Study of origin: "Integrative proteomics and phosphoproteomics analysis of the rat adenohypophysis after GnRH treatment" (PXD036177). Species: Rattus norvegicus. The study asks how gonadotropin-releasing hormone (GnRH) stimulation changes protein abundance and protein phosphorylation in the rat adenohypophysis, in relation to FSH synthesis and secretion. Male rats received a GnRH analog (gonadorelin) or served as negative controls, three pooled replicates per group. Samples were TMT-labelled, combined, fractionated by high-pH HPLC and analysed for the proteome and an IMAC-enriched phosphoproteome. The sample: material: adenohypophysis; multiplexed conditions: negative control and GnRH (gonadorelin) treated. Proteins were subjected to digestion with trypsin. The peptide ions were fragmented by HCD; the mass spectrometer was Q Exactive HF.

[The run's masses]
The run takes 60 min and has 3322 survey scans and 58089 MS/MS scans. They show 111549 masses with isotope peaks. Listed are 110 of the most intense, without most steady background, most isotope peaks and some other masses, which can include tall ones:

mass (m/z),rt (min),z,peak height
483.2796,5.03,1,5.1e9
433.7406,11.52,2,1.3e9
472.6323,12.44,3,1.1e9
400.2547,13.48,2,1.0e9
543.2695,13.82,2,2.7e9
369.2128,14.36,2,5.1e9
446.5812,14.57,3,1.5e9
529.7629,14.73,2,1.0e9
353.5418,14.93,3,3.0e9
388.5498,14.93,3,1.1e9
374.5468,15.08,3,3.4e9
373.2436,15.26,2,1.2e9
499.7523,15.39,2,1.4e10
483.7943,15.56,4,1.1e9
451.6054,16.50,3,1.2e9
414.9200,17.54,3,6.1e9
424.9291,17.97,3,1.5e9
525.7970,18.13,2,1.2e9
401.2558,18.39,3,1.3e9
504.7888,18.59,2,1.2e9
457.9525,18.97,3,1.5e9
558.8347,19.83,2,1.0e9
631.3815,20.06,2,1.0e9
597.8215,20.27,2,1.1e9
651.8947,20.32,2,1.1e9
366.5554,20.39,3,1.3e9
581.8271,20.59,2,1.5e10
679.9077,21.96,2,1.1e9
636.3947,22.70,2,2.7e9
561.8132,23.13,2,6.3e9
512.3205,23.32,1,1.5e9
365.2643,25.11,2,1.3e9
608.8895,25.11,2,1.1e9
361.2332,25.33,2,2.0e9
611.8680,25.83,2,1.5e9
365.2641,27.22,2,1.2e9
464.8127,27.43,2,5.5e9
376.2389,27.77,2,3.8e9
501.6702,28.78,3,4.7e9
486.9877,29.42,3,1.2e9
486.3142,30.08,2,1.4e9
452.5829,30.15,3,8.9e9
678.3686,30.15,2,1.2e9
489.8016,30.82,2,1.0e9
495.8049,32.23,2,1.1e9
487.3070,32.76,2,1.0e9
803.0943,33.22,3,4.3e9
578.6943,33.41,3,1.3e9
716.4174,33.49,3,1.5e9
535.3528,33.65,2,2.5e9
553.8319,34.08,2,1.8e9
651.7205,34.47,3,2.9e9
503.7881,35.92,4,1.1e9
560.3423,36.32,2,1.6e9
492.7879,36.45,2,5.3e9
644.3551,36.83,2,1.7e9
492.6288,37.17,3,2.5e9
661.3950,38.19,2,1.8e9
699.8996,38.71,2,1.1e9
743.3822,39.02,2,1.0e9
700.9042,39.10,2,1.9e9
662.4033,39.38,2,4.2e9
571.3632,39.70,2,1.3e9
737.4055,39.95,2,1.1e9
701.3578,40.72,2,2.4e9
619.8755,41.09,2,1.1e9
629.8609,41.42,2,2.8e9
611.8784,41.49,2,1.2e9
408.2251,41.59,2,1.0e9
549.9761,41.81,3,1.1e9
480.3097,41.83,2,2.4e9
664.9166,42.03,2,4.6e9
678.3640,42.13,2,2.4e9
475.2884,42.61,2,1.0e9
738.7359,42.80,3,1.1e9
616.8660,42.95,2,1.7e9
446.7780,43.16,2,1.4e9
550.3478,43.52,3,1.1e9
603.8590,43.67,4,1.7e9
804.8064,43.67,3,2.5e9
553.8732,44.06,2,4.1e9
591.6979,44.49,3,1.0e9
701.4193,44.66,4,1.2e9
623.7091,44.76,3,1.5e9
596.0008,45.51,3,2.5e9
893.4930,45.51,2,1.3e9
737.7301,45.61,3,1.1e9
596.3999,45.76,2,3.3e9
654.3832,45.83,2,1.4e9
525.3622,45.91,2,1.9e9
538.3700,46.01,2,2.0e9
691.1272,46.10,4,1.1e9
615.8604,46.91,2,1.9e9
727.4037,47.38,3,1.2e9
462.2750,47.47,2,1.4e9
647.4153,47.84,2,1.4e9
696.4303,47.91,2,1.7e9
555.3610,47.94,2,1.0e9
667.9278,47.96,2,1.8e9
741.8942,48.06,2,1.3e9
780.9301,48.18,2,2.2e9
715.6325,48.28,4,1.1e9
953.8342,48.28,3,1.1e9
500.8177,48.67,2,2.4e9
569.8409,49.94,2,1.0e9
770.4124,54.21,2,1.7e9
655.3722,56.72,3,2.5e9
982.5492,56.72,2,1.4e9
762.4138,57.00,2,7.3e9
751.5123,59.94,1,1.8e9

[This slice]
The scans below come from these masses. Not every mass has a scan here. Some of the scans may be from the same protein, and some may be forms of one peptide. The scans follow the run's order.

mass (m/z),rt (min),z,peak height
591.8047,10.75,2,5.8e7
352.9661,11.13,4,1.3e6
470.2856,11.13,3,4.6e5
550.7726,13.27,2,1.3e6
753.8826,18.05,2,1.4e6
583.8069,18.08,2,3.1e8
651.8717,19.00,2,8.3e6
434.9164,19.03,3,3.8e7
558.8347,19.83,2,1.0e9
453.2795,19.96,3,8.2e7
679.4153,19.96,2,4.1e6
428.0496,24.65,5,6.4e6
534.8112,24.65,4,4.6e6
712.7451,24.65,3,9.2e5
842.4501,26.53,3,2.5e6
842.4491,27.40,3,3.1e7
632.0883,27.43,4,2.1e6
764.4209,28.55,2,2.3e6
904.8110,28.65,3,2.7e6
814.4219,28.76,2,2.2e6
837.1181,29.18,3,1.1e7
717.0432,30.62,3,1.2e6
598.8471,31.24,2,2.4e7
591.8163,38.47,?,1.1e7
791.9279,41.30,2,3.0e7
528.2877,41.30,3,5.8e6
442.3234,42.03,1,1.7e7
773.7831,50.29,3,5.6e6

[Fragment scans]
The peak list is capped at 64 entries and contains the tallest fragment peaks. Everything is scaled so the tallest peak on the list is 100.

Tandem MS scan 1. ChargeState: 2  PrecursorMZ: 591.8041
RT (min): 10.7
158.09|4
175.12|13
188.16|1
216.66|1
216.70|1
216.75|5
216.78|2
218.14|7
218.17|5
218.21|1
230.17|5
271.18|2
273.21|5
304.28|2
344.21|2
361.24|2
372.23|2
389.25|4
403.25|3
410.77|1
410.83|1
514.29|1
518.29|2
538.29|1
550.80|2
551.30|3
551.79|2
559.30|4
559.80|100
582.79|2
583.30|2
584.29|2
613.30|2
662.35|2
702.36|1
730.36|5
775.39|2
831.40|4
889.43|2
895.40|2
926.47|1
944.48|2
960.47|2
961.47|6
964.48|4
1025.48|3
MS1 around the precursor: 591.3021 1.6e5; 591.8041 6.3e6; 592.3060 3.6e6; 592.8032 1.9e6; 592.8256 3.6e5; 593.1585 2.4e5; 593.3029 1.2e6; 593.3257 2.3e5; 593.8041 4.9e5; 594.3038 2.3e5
First choice: (tmt)-NSM(ox)SETLR - 0.99
Peak labels: 175.12 -> y1; 389.25 -> y3; 518.29 -> y4; 344.21 -> b1; 895.40 -> b6; 158.09 -> y1-NH3; 271.18 -> y2-NH3; 372.23 -> y3-NH3; 775.39 -> y7-CH4SO; 730.36 -> b5-CH4SO; 831.40 -> b6-CH4SO; 944.48 -> b7-CH4SO; 403.25 -> a2; 559.80 -> p-CH4SO 2+; 582.79 -> p-H2O 2+; 230.17 -> tag ion; 583.30 -> p-H2O 2+ iso1

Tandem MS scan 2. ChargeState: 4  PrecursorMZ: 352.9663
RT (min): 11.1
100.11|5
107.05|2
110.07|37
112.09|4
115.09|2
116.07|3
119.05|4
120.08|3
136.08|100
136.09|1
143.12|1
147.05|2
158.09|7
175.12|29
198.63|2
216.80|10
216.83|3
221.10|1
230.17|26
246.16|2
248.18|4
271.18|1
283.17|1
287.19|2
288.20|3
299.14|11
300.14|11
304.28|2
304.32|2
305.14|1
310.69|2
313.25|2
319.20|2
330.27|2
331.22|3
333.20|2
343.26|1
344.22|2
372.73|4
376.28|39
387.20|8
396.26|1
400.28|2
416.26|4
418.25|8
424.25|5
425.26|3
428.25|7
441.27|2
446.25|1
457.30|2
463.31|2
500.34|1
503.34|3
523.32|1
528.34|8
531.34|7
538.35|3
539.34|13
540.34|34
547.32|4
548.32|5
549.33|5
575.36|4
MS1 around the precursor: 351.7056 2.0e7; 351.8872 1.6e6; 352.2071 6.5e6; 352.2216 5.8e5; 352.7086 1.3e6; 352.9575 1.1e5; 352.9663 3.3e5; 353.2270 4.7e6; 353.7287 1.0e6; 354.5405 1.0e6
First choice: (tmt)-IGQHK(tmt)PDR - 0.99
Peak labels: 175.12 -> y1; 387.20 -> y3; 372.73 -> y4 2+; 441.27 -> y5 2+; 343.26 -> b1; 400.28 -> b2; 528.34 -> b3; 333.20 -> b4 2+; 158.09 -> y1-NH3; 500.34 -> a3; 110.07 -> immonium H; 112.09 -> immonium R-NH3; 230.17 -> tag ion

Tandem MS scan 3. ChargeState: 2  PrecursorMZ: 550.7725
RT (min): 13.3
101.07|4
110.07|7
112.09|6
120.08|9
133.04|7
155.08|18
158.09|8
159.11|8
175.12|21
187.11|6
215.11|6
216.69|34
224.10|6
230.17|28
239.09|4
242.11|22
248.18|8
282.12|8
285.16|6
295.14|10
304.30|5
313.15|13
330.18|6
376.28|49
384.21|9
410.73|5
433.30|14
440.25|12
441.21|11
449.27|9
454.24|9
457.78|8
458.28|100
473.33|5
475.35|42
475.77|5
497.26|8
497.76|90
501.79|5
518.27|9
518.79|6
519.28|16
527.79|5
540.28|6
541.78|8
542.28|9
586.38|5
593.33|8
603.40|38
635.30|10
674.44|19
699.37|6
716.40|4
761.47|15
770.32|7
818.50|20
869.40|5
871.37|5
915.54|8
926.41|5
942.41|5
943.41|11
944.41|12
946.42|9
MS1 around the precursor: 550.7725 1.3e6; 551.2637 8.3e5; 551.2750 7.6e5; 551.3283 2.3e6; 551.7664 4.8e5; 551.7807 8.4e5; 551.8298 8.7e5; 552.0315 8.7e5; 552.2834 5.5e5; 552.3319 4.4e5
First choice: (tmt)-TGSC(cam)FSGR - 0.90
Peak labels: 175.12 -> y1; 770.32 -> y7; 635.30 -> b4; 869.40 -> b6; 926.41 -> b7; 158.09 -> y1-NH3; 215.11 -> y2-NH3; 112.09 -> immonium R-NH3; 120.08 -> immonium F; 133.04 -> immonium C(cam); 230.17 -> tag ion

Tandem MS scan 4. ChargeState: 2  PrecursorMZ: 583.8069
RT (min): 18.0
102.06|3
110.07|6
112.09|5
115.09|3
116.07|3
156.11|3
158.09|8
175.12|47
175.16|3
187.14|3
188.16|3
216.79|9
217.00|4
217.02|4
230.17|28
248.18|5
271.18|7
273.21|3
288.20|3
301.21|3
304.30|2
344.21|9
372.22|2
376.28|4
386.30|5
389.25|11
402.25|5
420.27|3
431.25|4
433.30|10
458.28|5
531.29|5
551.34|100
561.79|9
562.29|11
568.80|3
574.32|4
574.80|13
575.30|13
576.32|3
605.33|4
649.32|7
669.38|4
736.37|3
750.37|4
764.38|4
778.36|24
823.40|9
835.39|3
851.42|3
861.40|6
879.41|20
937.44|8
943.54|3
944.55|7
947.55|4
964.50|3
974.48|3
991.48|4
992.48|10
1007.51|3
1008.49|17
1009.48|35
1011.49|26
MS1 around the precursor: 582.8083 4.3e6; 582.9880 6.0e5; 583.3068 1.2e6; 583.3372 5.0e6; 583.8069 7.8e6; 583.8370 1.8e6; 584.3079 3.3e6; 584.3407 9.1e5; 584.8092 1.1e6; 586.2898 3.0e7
Compared with scan 1, this peptide measures about 15.99 Da lighter. Shared peaks include that scan's b1, y1 and y3. Moved by the same mass: that scan's b6 to 879.41.
First choice: (tmt)-NSMSETLR - 0.99
Peak labels: 175.12 -> y1; 288.20 -> y2; 389.25 -> y3; 605.33 -> y5; 736.37 -> y6; 823.40 -> y7; 344.21 -> b1; 431.25 -> b2; 562.29 -> b3; 649.32 -> b4; 778.36 -> b5; 879.41 -> b6; 992.48 -> b7; 158.09 -> y1-NH3; 271.18 -> y2-NH3; 372.22 -> y3-NH3; 861.40 -> b6-H2O; 974.48 -> b7-H2O; 750.37 -> a5; 851.42 -> a6; 964.50 -> a7; 574.80 -> p-H2O 2+; 575.30 -> p-NH3 2+; 102.06 -> immonium E; 112.09 -> immonium R-NH3; 230.17 -> tag ion

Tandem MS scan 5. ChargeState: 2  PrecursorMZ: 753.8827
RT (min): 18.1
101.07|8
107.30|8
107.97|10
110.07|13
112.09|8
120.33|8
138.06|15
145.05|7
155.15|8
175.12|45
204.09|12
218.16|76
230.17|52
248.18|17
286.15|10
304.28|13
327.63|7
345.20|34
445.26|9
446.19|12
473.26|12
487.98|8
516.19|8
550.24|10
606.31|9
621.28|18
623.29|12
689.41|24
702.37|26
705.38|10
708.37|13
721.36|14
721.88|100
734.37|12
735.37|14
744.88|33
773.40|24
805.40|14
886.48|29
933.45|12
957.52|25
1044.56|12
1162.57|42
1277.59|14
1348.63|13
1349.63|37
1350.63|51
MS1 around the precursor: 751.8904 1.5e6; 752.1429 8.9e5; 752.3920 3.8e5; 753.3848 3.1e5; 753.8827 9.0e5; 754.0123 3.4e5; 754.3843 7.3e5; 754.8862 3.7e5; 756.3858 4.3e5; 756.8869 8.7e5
First choice: (tmt)-DGATQALASC(cam)QR - 0.99
Peak labels: 175.12 -> y1; 550.24 -> y4; 621.28 -> y5; 734.37 -> y6; 805.40 -> y7; 933.45 -> y8; 1162.57 -> y11; 345.20 -> b1; 473.26 -> b3; 702.37 -> b5; 773.40 -> b6; 886.48 -> b7; 957.52 -> b8; 1044.56 -> b9; 286.15 -> y2-NH3; 446.19 -> y3-NH3; 445.26 -> a3; 744.88 -> p-H2O 2+; 101.07 -> immonium Q; 112.09 -> immonium R-NH3; 230.17 -> tag ion

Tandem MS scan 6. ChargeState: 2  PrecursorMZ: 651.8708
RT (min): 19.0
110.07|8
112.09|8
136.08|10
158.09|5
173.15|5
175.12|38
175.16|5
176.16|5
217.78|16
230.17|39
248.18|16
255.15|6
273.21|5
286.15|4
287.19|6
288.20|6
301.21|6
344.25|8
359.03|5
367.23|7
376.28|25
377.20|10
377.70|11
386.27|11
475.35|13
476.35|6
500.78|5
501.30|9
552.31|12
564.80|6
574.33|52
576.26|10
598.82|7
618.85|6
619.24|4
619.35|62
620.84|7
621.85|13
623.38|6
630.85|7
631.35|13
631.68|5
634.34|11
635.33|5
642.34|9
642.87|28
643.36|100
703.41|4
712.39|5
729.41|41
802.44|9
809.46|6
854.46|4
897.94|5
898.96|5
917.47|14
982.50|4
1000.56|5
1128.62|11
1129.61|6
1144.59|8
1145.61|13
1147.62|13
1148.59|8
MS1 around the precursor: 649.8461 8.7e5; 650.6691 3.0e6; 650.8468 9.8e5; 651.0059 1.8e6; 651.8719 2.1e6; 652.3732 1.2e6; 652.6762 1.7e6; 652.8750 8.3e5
First choice: (tmt)-RDIDSLAQR - 0.98
Peak labels: 175.12 -> y1; 574.33 -> y5; 802.44 -> y7; 917.47 -> y8; 386.27 -> b1; 501.30 -> b2; 729.41 -> b4; 1000.56 -> b7; 500.78 -> b7 2+; 1128.62 -> b8; 158.09 -> y1-NH3; 286.15 -> y2-NH3; 712.39 -> b4-NH3; 642.87 -> p-H2O 2+; 643.36 -> p-NH3 2+; 112.09 -> immonium R-NH3; 230.17 -> tag ion

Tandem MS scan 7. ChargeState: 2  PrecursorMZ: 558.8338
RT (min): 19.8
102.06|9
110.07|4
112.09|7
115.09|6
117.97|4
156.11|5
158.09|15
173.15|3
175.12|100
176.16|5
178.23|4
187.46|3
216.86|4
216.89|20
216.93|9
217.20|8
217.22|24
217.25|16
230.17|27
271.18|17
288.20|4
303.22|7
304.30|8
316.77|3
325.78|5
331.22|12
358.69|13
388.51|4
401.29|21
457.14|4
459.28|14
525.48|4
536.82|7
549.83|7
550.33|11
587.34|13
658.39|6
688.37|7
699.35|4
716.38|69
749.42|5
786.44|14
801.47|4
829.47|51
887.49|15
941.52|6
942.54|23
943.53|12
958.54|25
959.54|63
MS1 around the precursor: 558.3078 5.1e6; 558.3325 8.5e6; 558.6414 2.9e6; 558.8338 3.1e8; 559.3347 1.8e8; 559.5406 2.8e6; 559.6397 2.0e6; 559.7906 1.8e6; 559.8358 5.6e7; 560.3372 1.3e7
First choice: (tmt)-TQQEILR - 0.95
Peak labels: 175.12 -> y1; 288.20 -> y2; 401.29 -> y3; 658.39 -> y5; 786.44 -> y6; 331.22 -> b1; 459.28 -> b2; 587.34 -> b3; 716.38 -> b4; 829.47 -> b5; 942.54 -> b6; 158.09 -> y1-NH3; 271.18 -> y2-NH3; 699.35 -> b4-NH3; 303.22 -> a1; 801.47 -> a5; 549.83 -> p-H2O 2+; 550.33 -> p-NH3 2+; 102.06 -> immonium E; 112.09 -> immonium R-NH3; 230.17 -> tag ion

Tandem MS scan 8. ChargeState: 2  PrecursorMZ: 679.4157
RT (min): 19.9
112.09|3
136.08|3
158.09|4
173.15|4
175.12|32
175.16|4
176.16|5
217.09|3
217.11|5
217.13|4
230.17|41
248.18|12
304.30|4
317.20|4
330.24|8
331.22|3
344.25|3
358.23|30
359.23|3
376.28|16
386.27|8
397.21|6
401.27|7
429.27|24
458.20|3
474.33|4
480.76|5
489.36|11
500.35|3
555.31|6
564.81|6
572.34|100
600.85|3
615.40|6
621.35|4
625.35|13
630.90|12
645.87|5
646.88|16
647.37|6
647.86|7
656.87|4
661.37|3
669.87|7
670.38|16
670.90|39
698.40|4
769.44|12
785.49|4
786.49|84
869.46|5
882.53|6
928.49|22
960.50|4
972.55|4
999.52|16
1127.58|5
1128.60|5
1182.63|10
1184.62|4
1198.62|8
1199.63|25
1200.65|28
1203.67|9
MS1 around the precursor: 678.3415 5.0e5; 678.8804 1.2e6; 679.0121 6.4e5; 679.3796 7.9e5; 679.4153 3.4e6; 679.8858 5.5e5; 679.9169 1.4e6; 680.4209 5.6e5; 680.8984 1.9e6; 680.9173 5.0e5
First choice: (tmt)-RADPAELK(tmt) - 0.85
Peak labels: 376.28 -> y1; 489.36 -> y2; 786.49 -> y5; 972.55 -> y7; 386.27 -> b1; 572.34 -> b3; 869.46 -> b6; 555.31 -> b3-NH3; 670.90 -> p-NH3 2+; 112.09 -> immonium R-NH3; 230.17 -> tag ion

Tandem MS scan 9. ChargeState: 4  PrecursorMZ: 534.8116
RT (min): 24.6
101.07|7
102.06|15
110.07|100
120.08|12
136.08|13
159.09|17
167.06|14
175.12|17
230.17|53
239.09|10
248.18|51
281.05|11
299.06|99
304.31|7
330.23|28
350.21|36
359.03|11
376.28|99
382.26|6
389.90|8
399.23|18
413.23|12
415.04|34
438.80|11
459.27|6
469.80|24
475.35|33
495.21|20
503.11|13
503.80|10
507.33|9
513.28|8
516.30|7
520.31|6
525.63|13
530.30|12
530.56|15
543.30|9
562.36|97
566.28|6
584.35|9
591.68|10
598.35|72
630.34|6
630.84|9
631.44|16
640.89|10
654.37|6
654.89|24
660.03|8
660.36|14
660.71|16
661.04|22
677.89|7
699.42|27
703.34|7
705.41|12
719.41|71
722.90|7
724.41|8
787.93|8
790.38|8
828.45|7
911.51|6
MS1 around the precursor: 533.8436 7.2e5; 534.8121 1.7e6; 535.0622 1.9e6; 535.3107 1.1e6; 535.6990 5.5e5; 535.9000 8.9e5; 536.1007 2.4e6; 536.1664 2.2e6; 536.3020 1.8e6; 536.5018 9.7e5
First choice: (tmt)-HVK(tmt)DEQIEHWK(tmt) - 0.99
Peak labels: 376.28 -> y1; 562.36 -> y2; 699.42 -> y3; 350.21 -> y3 2+; 828.45 -> y4; 469.80 -> b4 2+; 598.35 -> b6 2+; 399.23 -> b6 3+; 654.89 -> b7 2+; 719.41 -> b8 2+; 787.93 -> b9 2+; 525.63 -> b9 3+; 530.30 -> p-H2O 4+; 530.56 -> p-NH3 4+; 101.07 -> immonium Q; 102.06 -> immonium E; 110.07 -> immonium H; 159.09 -> immonium W; 230.17 -> tag ion

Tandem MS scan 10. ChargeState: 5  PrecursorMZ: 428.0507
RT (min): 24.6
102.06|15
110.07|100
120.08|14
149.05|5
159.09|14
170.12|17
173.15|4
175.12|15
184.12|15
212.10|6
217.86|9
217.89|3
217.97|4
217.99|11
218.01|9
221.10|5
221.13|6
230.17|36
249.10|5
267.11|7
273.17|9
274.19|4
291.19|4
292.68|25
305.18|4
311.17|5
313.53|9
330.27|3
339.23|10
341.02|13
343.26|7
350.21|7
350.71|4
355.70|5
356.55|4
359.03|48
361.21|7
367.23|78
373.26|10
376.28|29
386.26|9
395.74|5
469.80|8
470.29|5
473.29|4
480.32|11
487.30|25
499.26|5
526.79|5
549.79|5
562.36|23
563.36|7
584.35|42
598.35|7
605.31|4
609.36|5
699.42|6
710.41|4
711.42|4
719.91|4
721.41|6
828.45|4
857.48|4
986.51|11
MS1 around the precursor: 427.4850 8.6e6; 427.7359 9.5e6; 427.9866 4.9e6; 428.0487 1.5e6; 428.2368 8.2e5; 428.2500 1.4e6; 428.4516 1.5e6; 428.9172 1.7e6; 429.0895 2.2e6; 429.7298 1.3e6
Same neutral mass as scan 9, at another charge and at about the same time. Recurring here: scan 9's b4 2+, b6 2+, y1, y2, y3, y3 2+ and y4.
First choice: (tmt)-HVK(tmt)DEQIEHWK(tmt) - 0.99
Peak labels: 376.28 -> y1; 562.36 -> y2; 699.42 -> y3; 350.21 -> y3 2+; 828.45 -> y4; 367.23 -> b1; 184.12 -> b1 2+; 469.80 -> b4 2+; 313.53 -> b4 3+; 356.55 -> b5 3+; 598.35 -> b6 2+; 273.17 -> y2-NH3 2+; 526.79 -> y6-NH3 2+; 710.41 -> b8-H2O 2+; 339.23 -> a1; 249.10 -> internal EH-H2O; 267.11 -> internal EH; 473.29 -> internal K(tmt)D; 102.06 -> immonium E; 110.07 -> immonium H; 159.09 -> immonium W; 230.17 -> tag ion
Likely co-fragmented peptide: (tmt)-HLETFEHPNVVR, 4+, precursor 427.49. Ions: 175.12 -> y1; 274.19 -> y2; 373.26 -> y3; 480.32 -> b2; 487.30 -> y4; 584.35 -> y5; 609.36 -> b3; 721.41 -> y6; 857.48 -> b5; 986.51 -> b6

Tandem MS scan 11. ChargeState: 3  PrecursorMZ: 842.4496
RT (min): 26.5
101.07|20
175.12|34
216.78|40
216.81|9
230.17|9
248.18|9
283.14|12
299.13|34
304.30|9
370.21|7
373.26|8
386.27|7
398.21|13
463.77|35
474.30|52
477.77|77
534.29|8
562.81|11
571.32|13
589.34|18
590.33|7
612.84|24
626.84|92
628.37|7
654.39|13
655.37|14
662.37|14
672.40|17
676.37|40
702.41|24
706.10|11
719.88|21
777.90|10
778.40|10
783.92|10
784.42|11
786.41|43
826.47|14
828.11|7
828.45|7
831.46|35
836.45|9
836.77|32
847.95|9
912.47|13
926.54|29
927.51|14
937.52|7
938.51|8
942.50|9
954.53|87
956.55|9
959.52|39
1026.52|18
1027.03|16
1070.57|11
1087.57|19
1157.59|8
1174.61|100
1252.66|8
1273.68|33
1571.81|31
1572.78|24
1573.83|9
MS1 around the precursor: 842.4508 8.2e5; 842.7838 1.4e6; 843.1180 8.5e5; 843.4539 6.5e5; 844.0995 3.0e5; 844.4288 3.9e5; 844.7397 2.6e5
First choice: (tmt)-RGAGTPGQP(ox)GQVSQQELDTVVR - 0.90
Peak labels: 175.12 -> y1; 373.26 -> y3; 474.30 -> y4; 589.34 -> y5; 702.41 -> y6; 831.46 -> y7; 959.52 -> y8; 1087.57 -> y9; 1174.61 -> y10; 1273.68 -> y11; 1571.81 -> y14; 786.41 -> y14 2+; 386.27 -> b1; 672.40 -> b5; 826.47 -> b7; 954.53 -> b8; 477.77 -> b8 2+; 534.29 -> b9 2+; 562.81 -> b10 2+; 1252.66 -> b11; 626.84 -> b11 2+; 676.37 -> b12 2+; 719.88 -> b13 2+; 783.92 -> b14 2+; 847.95 -> b15 2+; 912.47 -> b16 2+; 1026.52 -> b18 2+; 571.32 -> y5-H2O; 942.50 -> y8-NH3; 1070.57 -> y9-NH3; 1157.59 -> y10-NH3; 777.90 -> y14-NH3 2+; 654.39 -> b5-H2O; 655.37 -> b5-NH3; 937.52 -> b8-NH3; 926.54 -> a8; 836.45 -> p-H2O 3+; 836.77 -> p-NH3 3+; 283.14 -> internal PGQ; 299.13 -> internal GQP(ox); 398.21 -> internal P(ox)GQV; 101.07 -> immonium Q; 230.17 -> tag ion; 778.40 -> y14-NH3 2+ iso1; 784.42 -> b14 2+ iso1

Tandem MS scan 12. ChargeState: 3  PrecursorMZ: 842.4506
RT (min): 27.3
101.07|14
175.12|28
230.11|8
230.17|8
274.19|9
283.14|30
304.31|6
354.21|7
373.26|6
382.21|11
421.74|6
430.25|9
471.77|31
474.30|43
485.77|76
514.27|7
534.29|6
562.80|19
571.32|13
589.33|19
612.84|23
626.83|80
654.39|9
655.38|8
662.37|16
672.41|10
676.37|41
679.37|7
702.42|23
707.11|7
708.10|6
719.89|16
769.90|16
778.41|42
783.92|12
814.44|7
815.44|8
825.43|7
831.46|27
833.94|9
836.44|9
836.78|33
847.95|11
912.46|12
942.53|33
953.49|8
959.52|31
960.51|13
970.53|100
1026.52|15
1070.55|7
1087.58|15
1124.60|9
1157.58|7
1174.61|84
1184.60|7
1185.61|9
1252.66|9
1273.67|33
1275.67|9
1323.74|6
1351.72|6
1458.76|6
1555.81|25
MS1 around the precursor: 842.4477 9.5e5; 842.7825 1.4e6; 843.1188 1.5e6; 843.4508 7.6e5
The same precursor as scan 11. A modification may sit on another residue here, which would move the fragments between the two sites. The peaks in common include that scan's y4, y5, y6, y7, y8, y9, y10 and y11.
First choice: (tmt)-RGAGTP(ox)GQPGQVSQQELDTVVR - 0.70
Peak labels: 175.12 -> y1; 274.19 -> y2; 373.26 -> y3; 474.30 -> y4; 589.33 -> y5; 702.42 -> y6; 831.46 -> y7; 959.52 -> y8; 1087.58 -> y9; 1174.61 -> y10; 1273.67 -> y11; 1458.76 -> y13; 1555.81 -> y14; 778.41 -> y14 2+; 672.41 -> b5; 421.74 -> b7 2+; 970.53 -> b8; 485.77 -> b8 2+; 534.29 -> b9 2+; 1124.60 -> b10; 562.80 -> b10 2+; 1252.66 -> b11; 626.83 -> b11 2+; 1351.72 -> b12; 676.37 -> b12 2+; 719.89 -> b13 2+; 783.92 -> b14 2+; 847.95 -> b15 2+; 912.46 -> b16 2+; 1026.52 -> b18 2+; 571.32 -> y5-H2O; 1157.58 -> y10-NH3; 769.90 -> y14-NH3 2+; 654.39 -> b5-H2O; 655.38 -> b5-NH3; 953.49 -> b8-NH3; 942.53 -> a8; 1323.74 -> a12; 836.44 -> p-H2O 3+; 836.78 -> p-NH3 3+; 230.11 -> internal AGT; 283.14 -> internal GQP; 382.21 -> internal PGQV; 101.07 -> immonium Q; 230.17 -> tag ion

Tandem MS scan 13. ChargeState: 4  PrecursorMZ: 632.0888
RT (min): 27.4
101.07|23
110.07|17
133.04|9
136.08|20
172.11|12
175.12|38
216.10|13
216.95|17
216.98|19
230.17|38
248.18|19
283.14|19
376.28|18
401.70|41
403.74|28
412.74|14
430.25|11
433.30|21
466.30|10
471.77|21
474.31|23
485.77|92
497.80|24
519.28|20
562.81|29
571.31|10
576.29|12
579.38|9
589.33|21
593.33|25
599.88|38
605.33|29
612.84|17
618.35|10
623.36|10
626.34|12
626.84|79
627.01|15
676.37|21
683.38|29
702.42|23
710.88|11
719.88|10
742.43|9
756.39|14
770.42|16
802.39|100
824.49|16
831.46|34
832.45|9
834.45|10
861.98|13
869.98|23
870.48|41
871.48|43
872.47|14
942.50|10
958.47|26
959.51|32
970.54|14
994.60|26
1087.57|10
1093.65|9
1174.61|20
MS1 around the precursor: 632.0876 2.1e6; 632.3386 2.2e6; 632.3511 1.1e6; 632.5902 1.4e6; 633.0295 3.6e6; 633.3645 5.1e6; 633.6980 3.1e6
The same neutral mass as scan 11, in a different charge state. A modification may sit on another residue here, which would move the fragments between the two sites. Recurring here: scan 11's b13 2+, y1, y4, y5, y6, y7, y9 and y10.
First choice: (tmt)-RGAGTP(ox)GQPGQVSQQELDTVVR - 0.65
Peak labels: 175.12 -> y1; 474.31 -> y4; 589.33 -> y5; 702.42 -> y6; 831.46 -> y7; 1087.57 -> y9; 1174.61 -> y10; 970.54 -> b8; 485.77 -> b8 2+; 562.81 -> b10 2+; 626.84 -> b11 2+; 676.37 -> b12 2+; 719.88 -> b13 2+; 710.88 -> b13-H2O 2+; 283.14 -> internal GQP; 101.07 -> immonium Q; 230.17 -> tag ion

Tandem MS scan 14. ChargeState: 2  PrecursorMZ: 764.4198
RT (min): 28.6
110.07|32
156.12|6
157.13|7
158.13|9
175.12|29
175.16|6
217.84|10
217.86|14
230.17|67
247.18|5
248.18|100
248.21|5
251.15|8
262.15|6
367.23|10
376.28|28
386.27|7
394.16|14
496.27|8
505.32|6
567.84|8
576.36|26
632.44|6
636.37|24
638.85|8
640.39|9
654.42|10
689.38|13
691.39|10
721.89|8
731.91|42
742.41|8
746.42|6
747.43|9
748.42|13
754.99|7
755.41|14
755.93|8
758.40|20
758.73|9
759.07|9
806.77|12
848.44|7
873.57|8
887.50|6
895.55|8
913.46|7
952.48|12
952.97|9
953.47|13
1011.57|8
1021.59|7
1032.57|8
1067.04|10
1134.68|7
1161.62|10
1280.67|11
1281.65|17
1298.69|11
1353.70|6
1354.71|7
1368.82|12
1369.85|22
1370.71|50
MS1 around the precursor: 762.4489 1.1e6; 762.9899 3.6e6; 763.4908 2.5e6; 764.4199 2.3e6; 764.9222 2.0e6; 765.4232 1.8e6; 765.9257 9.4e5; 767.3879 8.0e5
First choice: (tmt)-HESLTSLNLER - 0.90
Peak labels: 175.12 -> y1; 1032.57 -> y9; 1161.62 -> y10; 367.23 -> b1; 496.27 -> b2; 755.41 -> p-H2O 2+; 110.07 -> immonium H; 230.17 -> tag ion

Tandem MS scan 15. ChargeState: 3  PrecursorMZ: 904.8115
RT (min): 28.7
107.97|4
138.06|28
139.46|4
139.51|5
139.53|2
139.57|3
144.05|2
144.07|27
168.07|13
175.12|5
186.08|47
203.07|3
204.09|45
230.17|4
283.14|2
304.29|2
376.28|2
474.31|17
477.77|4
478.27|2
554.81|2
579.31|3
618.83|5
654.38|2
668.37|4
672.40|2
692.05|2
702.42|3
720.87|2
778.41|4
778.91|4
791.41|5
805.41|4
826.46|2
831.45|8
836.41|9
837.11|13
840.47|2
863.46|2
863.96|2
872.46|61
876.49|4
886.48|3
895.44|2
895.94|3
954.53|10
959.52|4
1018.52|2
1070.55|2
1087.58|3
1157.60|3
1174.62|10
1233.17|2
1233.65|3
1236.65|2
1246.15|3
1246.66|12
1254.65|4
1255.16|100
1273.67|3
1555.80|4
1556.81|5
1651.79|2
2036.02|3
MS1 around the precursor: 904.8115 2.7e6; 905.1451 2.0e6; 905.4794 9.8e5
First choice: (tmt)-RGAGTPGQPGQVSQQELDTVVR with O-linked sugar of composition HexNAc1 (+203.079 Da) (unlocalised) - 0.90
Peak labels: 175.12 -> y1; 474.31 -> y4; 702.42 -> y6; 831.45 -> y7; 959.52 -> y8; 1087.58 -> y9; 1174.62 -> y10; 1273.67 -> y11; 1555.80 -> y14; 778.41 -> y14 2+; 672.40 -> b5; 826.46 -> b7; 954.53 -> b8; 477.77 -> b8 2+; 554.81 -> b10 2+; 1236.65 -> b11; 618.83 -> b11 2+; 668.37 -> b12 2+; 2036.02 -> b18; 1018.52 -> b18 2+; 1070.55 -> y9-NH3; 1157.60 -> y10-NH3; 720.87 -> y13-H2O 2+; 654.38 -> b5-H2O; 895.94 -> b16-NH3 2+; 138.06 -> oxonium HexNAc fragment; 144.07 -> oxonium HexNAc fragment; 168.07 -> oxonium HexNAc-2H2O; 186.08 -> oxonium HexNAc-H2O; 204.09 -> oxonium HexNAc; 837.11 -> Y0 3+; 1255.16 -> Y0 2+; 283.14 -> internal PGQ; 230.17 -> tag ion; 778.91 -> y14 2+ iso1; 1556.81 -> y14 iso1

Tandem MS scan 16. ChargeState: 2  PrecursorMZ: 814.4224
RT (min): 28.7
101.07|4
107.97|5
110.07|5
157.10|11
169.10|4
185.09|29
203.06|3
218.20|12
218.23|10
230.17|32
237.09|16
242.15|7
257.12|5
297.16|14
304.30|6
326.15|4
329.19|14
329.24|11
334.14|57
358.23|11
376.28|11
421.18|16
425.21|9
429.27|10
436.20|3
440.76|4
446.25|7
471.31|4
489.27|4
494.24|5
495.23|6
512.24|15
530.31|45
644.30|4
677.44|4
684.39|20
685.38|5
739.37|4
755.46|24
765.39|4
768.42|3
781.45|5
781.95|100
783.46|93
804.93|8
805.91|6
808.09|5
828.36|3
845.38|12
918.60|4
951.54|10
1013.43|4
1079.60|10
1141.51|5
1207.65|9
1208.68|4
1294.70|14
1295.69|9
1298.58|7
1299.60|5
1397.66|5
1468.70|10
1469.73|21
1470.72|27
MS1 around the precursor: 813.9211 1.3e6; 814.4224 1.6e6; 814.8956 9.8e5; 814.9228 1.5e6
First choice: (tmt)-QATPGVPAQQSPSM - 0.99
Peak labels: 237.09 -> y2; 334.14 -> y3; 421.18 -> y4; 845.38 -> y8; 358.23 -> b1; 429.27 -> b2; 530.31 -> b3; 684.39 -> b5; 783.46 -> b6; 951.54 -> b8; 1079.60 -> b9; 1207.65 -> b10; 1294.70 -> b11; 828.36 -> y8-NH3; 755.46 -> a6; 805.91 -> p-NH3 2+; 297.16 -> internal PAQ; 425.21 -> internal PAQQ; 512.24 -> internal PAQQS; 101.07 -> immonium Q; 230.17 -> tag ion

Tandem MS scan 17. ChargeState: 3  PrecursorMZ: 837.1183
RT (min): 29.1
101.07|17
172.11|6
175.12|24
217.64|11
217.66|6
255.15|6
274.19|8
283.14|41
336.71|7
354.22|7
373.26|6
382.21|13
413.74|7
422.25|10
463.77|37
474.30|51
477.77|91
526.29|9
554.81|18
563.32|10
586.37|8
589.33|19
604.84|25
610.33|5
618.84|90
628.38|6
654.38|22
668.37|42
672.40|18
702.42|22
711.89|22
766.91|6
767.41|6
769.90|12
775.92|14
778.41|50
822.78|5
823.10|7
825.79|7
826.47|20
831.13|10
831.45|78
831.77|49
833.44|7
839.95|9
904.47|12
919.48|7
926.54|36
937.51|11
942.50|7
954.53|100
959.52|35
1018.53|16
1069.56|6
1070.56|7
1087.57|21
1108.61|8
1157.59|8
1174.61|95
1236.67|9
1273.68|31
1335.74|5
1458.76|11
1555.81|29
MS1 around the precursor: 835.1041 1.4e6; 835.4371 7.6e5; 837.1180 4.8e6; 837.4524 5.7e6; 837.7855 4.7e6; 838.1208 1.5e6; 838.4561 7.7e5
Compared with scan 11, this peptide measures about 15.99 Da lighter. Shared peaks include scan 11's y4, y5, y6, y7, y8, y9, y10 and y11. Shifted by that mass, divided by the ion's charge: that scan's b9 2+ to 526.29, b10 2+ to 554.81, b11 to 1236.67, b11 2+ to 618.84, b12 2+ to 668.37.
First choice: (tmt)-RGAGTPGQPGQVSQQELDTVVR - 0.99
Peak labels: 175.12 -> y1; 274.19 -> y2; 373.26 -> y3; 474.30 -> y4; 589.33 -> y5; 702.42 -> y6; 831.45 -> y7; 959.52 -> y8; 1087.57 -> y9; 1174.61 -> y10; 1273.68 -> y11; 1458.76 -> y13; 1555.81 -> y14; 778.41 -> y14 2+; 919.48 -> y17 2+; 672.40 -> b5; 336.71 -> b5 2+; 826.47 -> b7; 413.74 -> b7 2+; 954.53 -> b8; 477.77 -> b8 2+; 526.29 -> b9 2+; 1108.61 -> b10; 554.81 -> b10 2+; 1236.67 -> b11; 618.84 -> b11 2+; 1335.74 -> b12; 668.37 -> b12 2+; 711.89 -> b13 2+; 775.92 -> b14 2+; 839.95 -> b15 2+; 904.47 -> b16 2+; 1018.53 -> b18 2+; 942.50 -> y8-NH3; 1069.56 -> y9-H2O; 1070.56 -> y9-NH3; 1157.59 -> y10-NH3; 769.90 -> y14-NH3 2+; 833.44 -> y15-H2O 2+; 937.51 -> b8-NH3; 610.33 -> b11-NH3 2+; 766.91 -> b14-H2O 2+; 767.41 -> b14-NH3 2+; 926.54 -> a8; 283.14 -> internal PGQ; 382.21 -> internal PGQV; 101.07 -> immonium Q

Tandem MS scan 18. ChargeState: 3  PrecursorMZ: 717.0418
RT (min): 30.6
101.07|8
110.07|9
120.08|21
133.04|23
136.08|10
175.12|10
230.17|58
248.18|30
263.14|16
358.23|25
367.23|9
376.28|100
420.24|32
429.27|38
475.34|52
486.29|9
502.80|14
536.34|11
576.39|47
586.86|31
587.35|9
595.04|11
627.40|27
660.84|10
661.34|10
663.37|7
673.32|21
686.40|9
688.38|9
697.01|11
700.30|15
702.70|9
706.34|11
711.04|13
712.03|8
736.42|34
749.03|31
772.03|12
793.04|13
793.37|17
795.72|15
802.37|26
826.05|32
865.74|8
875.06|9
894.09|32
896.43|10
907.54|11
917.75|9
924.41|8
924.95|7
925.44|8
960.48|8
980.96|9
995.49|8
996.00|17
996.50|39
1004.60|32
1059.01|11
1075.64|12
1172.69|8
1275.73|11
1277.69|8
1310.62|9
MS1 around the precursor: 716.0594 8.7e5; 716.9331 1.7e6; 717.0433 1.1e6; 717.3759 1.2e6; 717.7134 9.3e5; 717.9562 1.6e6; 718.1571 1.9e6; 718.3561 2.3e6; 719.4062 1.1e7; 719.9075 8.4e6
First choice: (tmt)-AGQTTYSGVTDC(cam)FRK(tmt) - 0.99
Peak labels: 376.28 -> y1; 420.24 -> y4 2+; 896.43 -> y13 2+; 924.95 -> y14 2+; 358.23 -> b2; 486.29 -> b3; 587.35 -> b4; 688.38 -> b5; 995.49 -> b8; 1310.62 -> b11; 711.04 -> p-H2O 3+; 101.07 -> immonium Q; 120.08 -> immonium F; 133.04 -> immonium C(cam); 136.08 -> immonium Y; 230.17 -> tag ion

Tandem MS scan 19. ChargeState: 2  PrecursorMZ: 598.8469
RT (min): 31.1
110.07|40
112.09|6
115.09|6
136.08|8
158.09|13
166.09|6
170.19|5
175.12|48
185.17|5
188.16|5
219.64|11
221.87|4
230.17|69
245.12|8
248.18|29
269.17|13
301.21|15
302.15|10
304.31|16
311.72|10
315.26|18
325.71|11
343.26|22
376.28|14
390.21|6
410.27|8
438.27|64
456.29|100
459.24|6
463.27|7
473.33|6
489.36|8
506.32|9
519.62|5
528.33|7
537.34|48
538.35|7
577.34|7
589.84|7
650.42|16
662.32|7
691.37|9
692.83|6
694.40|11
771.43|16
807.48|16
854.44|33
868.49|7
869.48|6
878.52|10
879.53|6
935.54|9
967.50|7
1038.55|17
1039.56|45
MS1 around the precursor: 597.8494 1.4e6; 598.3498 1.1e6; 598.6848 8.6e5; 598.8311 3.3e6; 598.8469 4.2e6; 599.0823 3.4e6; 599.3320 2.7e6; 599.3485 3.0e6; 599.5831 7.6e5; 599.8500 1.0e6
First choice: (tmt)-IYSTLAGSR - 0.99
Peak labels: 175.12 -> y1; 390.21 -> y4; 691.37 -> y7; 854.44 -> y8; 343.26 -> b1; 506.32 -> b2; 694.40 -> b4; 807.48 -> b5; 878.52 -> b6; 935.54 -> b7; 158.09 -> y1-NH3; 245.12 -> y2-NH3; 302.15 -> y3-NH3; 315.26 -> a1; 589.84 -> p-H2O 2+; 112.09 -> immonium R-NH3; 136.08 -> immonium Y; 230.17 -> tag ion

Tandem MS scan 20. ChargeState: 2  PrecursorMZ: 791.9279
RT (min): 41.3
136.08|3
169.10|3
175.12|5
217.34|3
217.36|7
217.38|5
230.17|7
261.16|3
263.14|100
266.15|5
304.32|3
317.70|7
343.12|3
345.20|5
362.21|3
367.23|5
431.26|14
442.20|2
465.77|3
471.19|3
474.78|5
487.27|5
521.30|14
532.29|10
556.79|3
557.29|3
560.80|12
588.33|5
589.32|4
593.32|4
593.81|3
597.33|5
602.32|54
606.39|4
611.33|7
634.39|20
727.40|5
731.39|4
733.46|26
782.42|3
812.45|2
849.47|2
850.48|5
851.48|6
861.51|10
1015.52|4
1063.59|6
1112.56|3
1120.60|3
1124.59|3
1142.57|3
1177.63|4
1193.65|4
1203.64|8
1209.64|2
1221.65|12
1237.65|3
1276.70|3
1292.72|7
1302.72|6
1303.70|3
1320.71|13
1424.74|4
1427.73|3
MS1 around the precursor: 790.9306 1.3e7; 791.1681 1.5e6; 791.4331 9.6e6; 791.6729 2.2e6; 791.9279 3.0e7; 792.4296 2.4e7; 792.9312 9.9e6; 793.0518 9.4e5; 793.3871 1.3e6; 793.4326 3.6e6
First choice: (tmt)-GPHLVQSDGTVPF - 0.99
Peak labels: 263.14 -> y2; 362.21 -> y3; 521.30 -> b3; 634.39 -> b4; 733.46 -> b5; 861.51 -> b6; 431.26 -> b6 2+; 474.78 -> b7 2+; 532.29 -> b8 2+; 1120.60 -> b9; 560.80 -> b9 2+; 1221.65 -> b10; 611.33 -> b10 2+; 1320.71 -> b11; 465.77 -> b7-H2O 2+; 1203.64 -> b10-H2O; 602.32 -> b10-H2O 2+; 1302.72 -> b11-H2O; 606.39 -> a4; 1193.65 -> a10; 1292.72 -> a11; 230.17 -> tag ion

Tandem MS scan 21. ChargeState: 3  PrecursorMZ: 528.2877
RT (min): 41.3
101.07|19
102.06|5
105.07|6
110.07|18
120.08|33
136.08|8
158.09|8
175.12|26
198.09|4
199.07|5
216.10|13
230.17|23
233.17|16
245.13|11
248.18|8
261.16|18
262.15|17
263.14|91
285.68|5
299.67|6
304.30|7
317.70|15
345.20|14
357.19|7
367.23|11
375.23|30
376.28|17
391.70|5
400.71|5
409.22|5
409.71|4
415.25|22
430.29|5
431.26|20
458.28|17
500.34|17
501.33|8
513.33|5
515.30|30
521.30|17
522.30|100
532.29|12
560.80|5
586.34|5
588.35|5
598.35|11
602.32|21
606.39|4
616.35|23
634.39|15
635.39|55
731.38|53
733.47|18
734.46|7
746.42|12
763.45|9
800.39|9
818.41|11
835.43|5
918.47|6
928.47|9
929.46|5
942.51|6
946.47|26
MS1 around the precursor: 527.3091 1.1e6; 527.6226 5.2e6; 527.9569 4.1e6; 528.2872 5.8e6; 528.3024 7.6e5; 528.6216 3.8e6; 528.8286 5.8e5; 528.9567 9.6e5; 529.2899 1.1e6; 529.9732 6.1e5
The same neutral mass as scan 20, at another charge and at about the same time. Shared peaks include that scan's b3, b4, b5, b6 2+, b8 2+, b9 2+ and y2.
First choice: (tmt)-GPHLVQSDGTVPF - 0.99
Peak labels: 263.14 -> y2; 521.30 -> b3; 261.16 -> b3 2+; 634.39 -> b4; 317.70 -> b4 2+; 733.47 -> b5; 367.23 -> b5 2+; 431.26 -> b6 2+; 532.29 -> b8 2+; 560.80 -> b9 2+; 602.32 -> b10-H2O 2+; 606.39 -> a4; 101.07 -> immonium Q; 110.07 -> immonium H; 120.08 -> immonium F; 230.17 -> tag ion

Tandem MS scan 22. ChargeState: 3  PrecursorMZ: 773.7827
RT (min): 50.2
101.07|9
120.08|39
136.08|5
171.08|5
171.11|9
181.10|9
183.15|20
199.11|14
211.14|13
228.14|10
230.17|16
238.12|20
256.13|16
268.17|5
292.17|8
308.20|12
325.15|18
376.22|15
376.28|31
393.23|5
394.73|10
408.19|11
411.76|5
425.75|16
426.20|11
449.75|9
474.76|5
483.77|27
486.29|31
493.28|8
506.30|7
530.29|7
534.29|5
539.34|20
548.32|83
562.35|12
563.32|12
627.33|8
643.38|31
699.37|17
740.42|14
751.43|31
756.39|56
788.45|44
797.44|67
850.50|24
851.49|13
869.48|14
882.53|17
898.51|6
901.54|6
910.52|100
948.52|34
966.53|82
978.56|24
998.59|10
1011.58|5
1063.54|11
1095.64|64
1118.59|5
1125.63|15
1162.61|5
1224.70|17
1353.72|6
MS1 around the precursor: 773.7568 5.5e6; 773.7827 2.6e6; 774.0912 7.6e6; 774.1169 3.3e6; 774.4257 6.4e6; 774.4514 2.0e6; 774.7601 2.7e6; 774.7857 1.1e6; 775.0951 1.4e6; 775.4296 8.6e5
First choice: (tmt)-QQPPAVQFVPPLPEWK(tmt) - 0.99
Peak labels: 376.28 -> y1; 562.35 -> y2; 788.45 -> y4; 394.73 -> y4 2+; 901.54 -> y5; 998.59 -> y6; 1095.64 -> y7; 548.32 -> y7 2+; 486.29 -> b2; 751.43 -> b5; 850.50 -> b6; 978.56 -> b7; 1125.63 -> b8; 1224.70 -> b9; 268.17 -> internal PAV; 308.20 -> internal PPL; 493.28 -> internal PPAVQ; 534.29 -> internal PPLPE; 101.07 -> immonium Q; 120.08 -> immonium F; 230.17 -> tag ion
Likely co-fragmented peptide: (tmt)-YFSLGLPTGSTPLGC(cam)YK(tmt), 3+, precursor 773.76. Ions: 539.34 -> y2; 627.33 -> b3; 699.37 -> y3; 740.42 -> b4; 756.39 -> y4; 797.44 -> b5; 869.48 -> y5; 910.52 -> b6; 966.53 -> y6; 1353.72 -> b11

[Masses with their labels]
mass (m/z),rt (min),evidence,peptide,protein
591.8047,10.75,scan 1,(tmt)-NSM(ox)SETLR,a variant or close relative of Lman1
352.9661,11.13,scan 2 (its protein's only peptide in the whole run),(tmt)-IGQHK(tmt)PDR,Acss3 (rests on one peptide)
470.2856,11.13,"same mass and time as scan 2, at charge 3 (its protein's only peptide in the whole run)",(tmt)-IGQHK(tmt)PDR,Acss3 (rests on one peptide)
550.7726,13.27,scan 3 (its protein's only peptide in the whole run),(tmt)-TGSC(cam)FSGR,Atrnl1 (rests on one peptide)
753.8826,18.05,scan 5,(tmt)-DGATQALASC(cam)QR,Lman1
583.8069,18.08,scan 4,(tmt)-NSMSETLR,a variant or close relative of Lman1
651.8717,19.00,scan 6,(tmt)-RDIDSLAQR,Lman1
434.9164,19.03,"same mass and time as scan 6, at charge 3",(tmt)-RDIDSLAQR,Lman1
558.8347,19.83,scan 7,(tmt)-TQQEILR,a variant or close relative of Lman1
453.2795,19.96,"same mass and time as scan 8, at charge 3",(tmt)-RADPAELK(tmt),Slc25a13
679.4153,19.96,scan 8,(tmt)-RADPAELK(tmt),Slc25a13
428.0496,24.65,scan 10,(tmt)-HVK(tmt)DEQIEHWK(tmt),Kdm1a
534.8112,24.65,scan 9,(tmt)-HVK(tmt)DEQIEHWK(tmt),Kdm1a
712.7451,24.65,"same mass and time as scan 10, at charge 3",(tmt)-HVK(tmt)DEQIEHWK(tmt),Kdm1a
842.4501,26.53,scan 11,(tmt)-RGAGTPGQP(ox)GQVSQQELDTVVR,Lman1
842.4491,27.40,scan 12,(tmt)-RGAGTP(ox)GQPGQVSQQELDTVVR (uncertain),"Lman1, if the peptide is right"
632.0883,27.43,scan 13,(tmt)-RGAGTP(ox)GQPGQVSQQELDTVVR (uncertain),"Lman1, if the peptide is right"
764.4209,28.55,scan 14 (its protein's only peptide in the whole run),(tmt)-HESLTSLNLER,Fam162a (rests on one peptide)
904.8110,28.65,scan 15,"(tmt)-RGAGTPGQPGQVSQQELDTVVR, carrying O-linked sugar of composition HexNAc1 (+203.079 Da) at an undetermined site",Lman1
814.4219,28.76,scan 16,(tmt)-QATPGVPAQQSPSM,Kdm1a
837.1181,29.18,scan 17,(tmt)-RGAGTPGQPGQVSQQELDTVVR,Lman1
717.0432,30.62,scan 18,(tmt)-AGQTTYSGVTDC(cam)FRK(tmt),Slc25a13
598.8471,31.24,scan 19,(tmt)-IYSTLAGSR,Slc25a13
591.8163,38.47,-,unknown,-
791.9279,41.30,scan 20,(tmt)-GPHLVQSDGTVPF,Lman1
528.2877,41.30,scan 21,(tmt)-GPHLVQSDGTVPF,Lman1
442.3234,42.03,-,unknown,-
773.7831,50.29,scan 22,(tmt)-QQPPAVQFVPPLPEWK(tmt),Kdm1a

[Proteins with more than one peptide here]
- Scans 1, 4, 5, 6, 7, 11, 15, 17, 20 and 21: 6 peptides of Protein ERGIC-53 (Lman1, Q62902) or of its close relatives. Scans 12 and 13 may belong here too.
- Scans 8, 18 and 19: 3 peptides of Electrogenic aspartate/glutamate antiporter SLC25A13, mitochondrial (Slc25a13, F1LZW6). These scans cover residues 11-18, 236-244 and 555-569 of its 676 residues.
- Scans 9, 10, 16 and 22: 3 peptides of Lysine-specific histone demethylase (Kdm1a, A6ITB7). These scans cover residues 346-356, 556-571 and 763-776 of its 776 residues.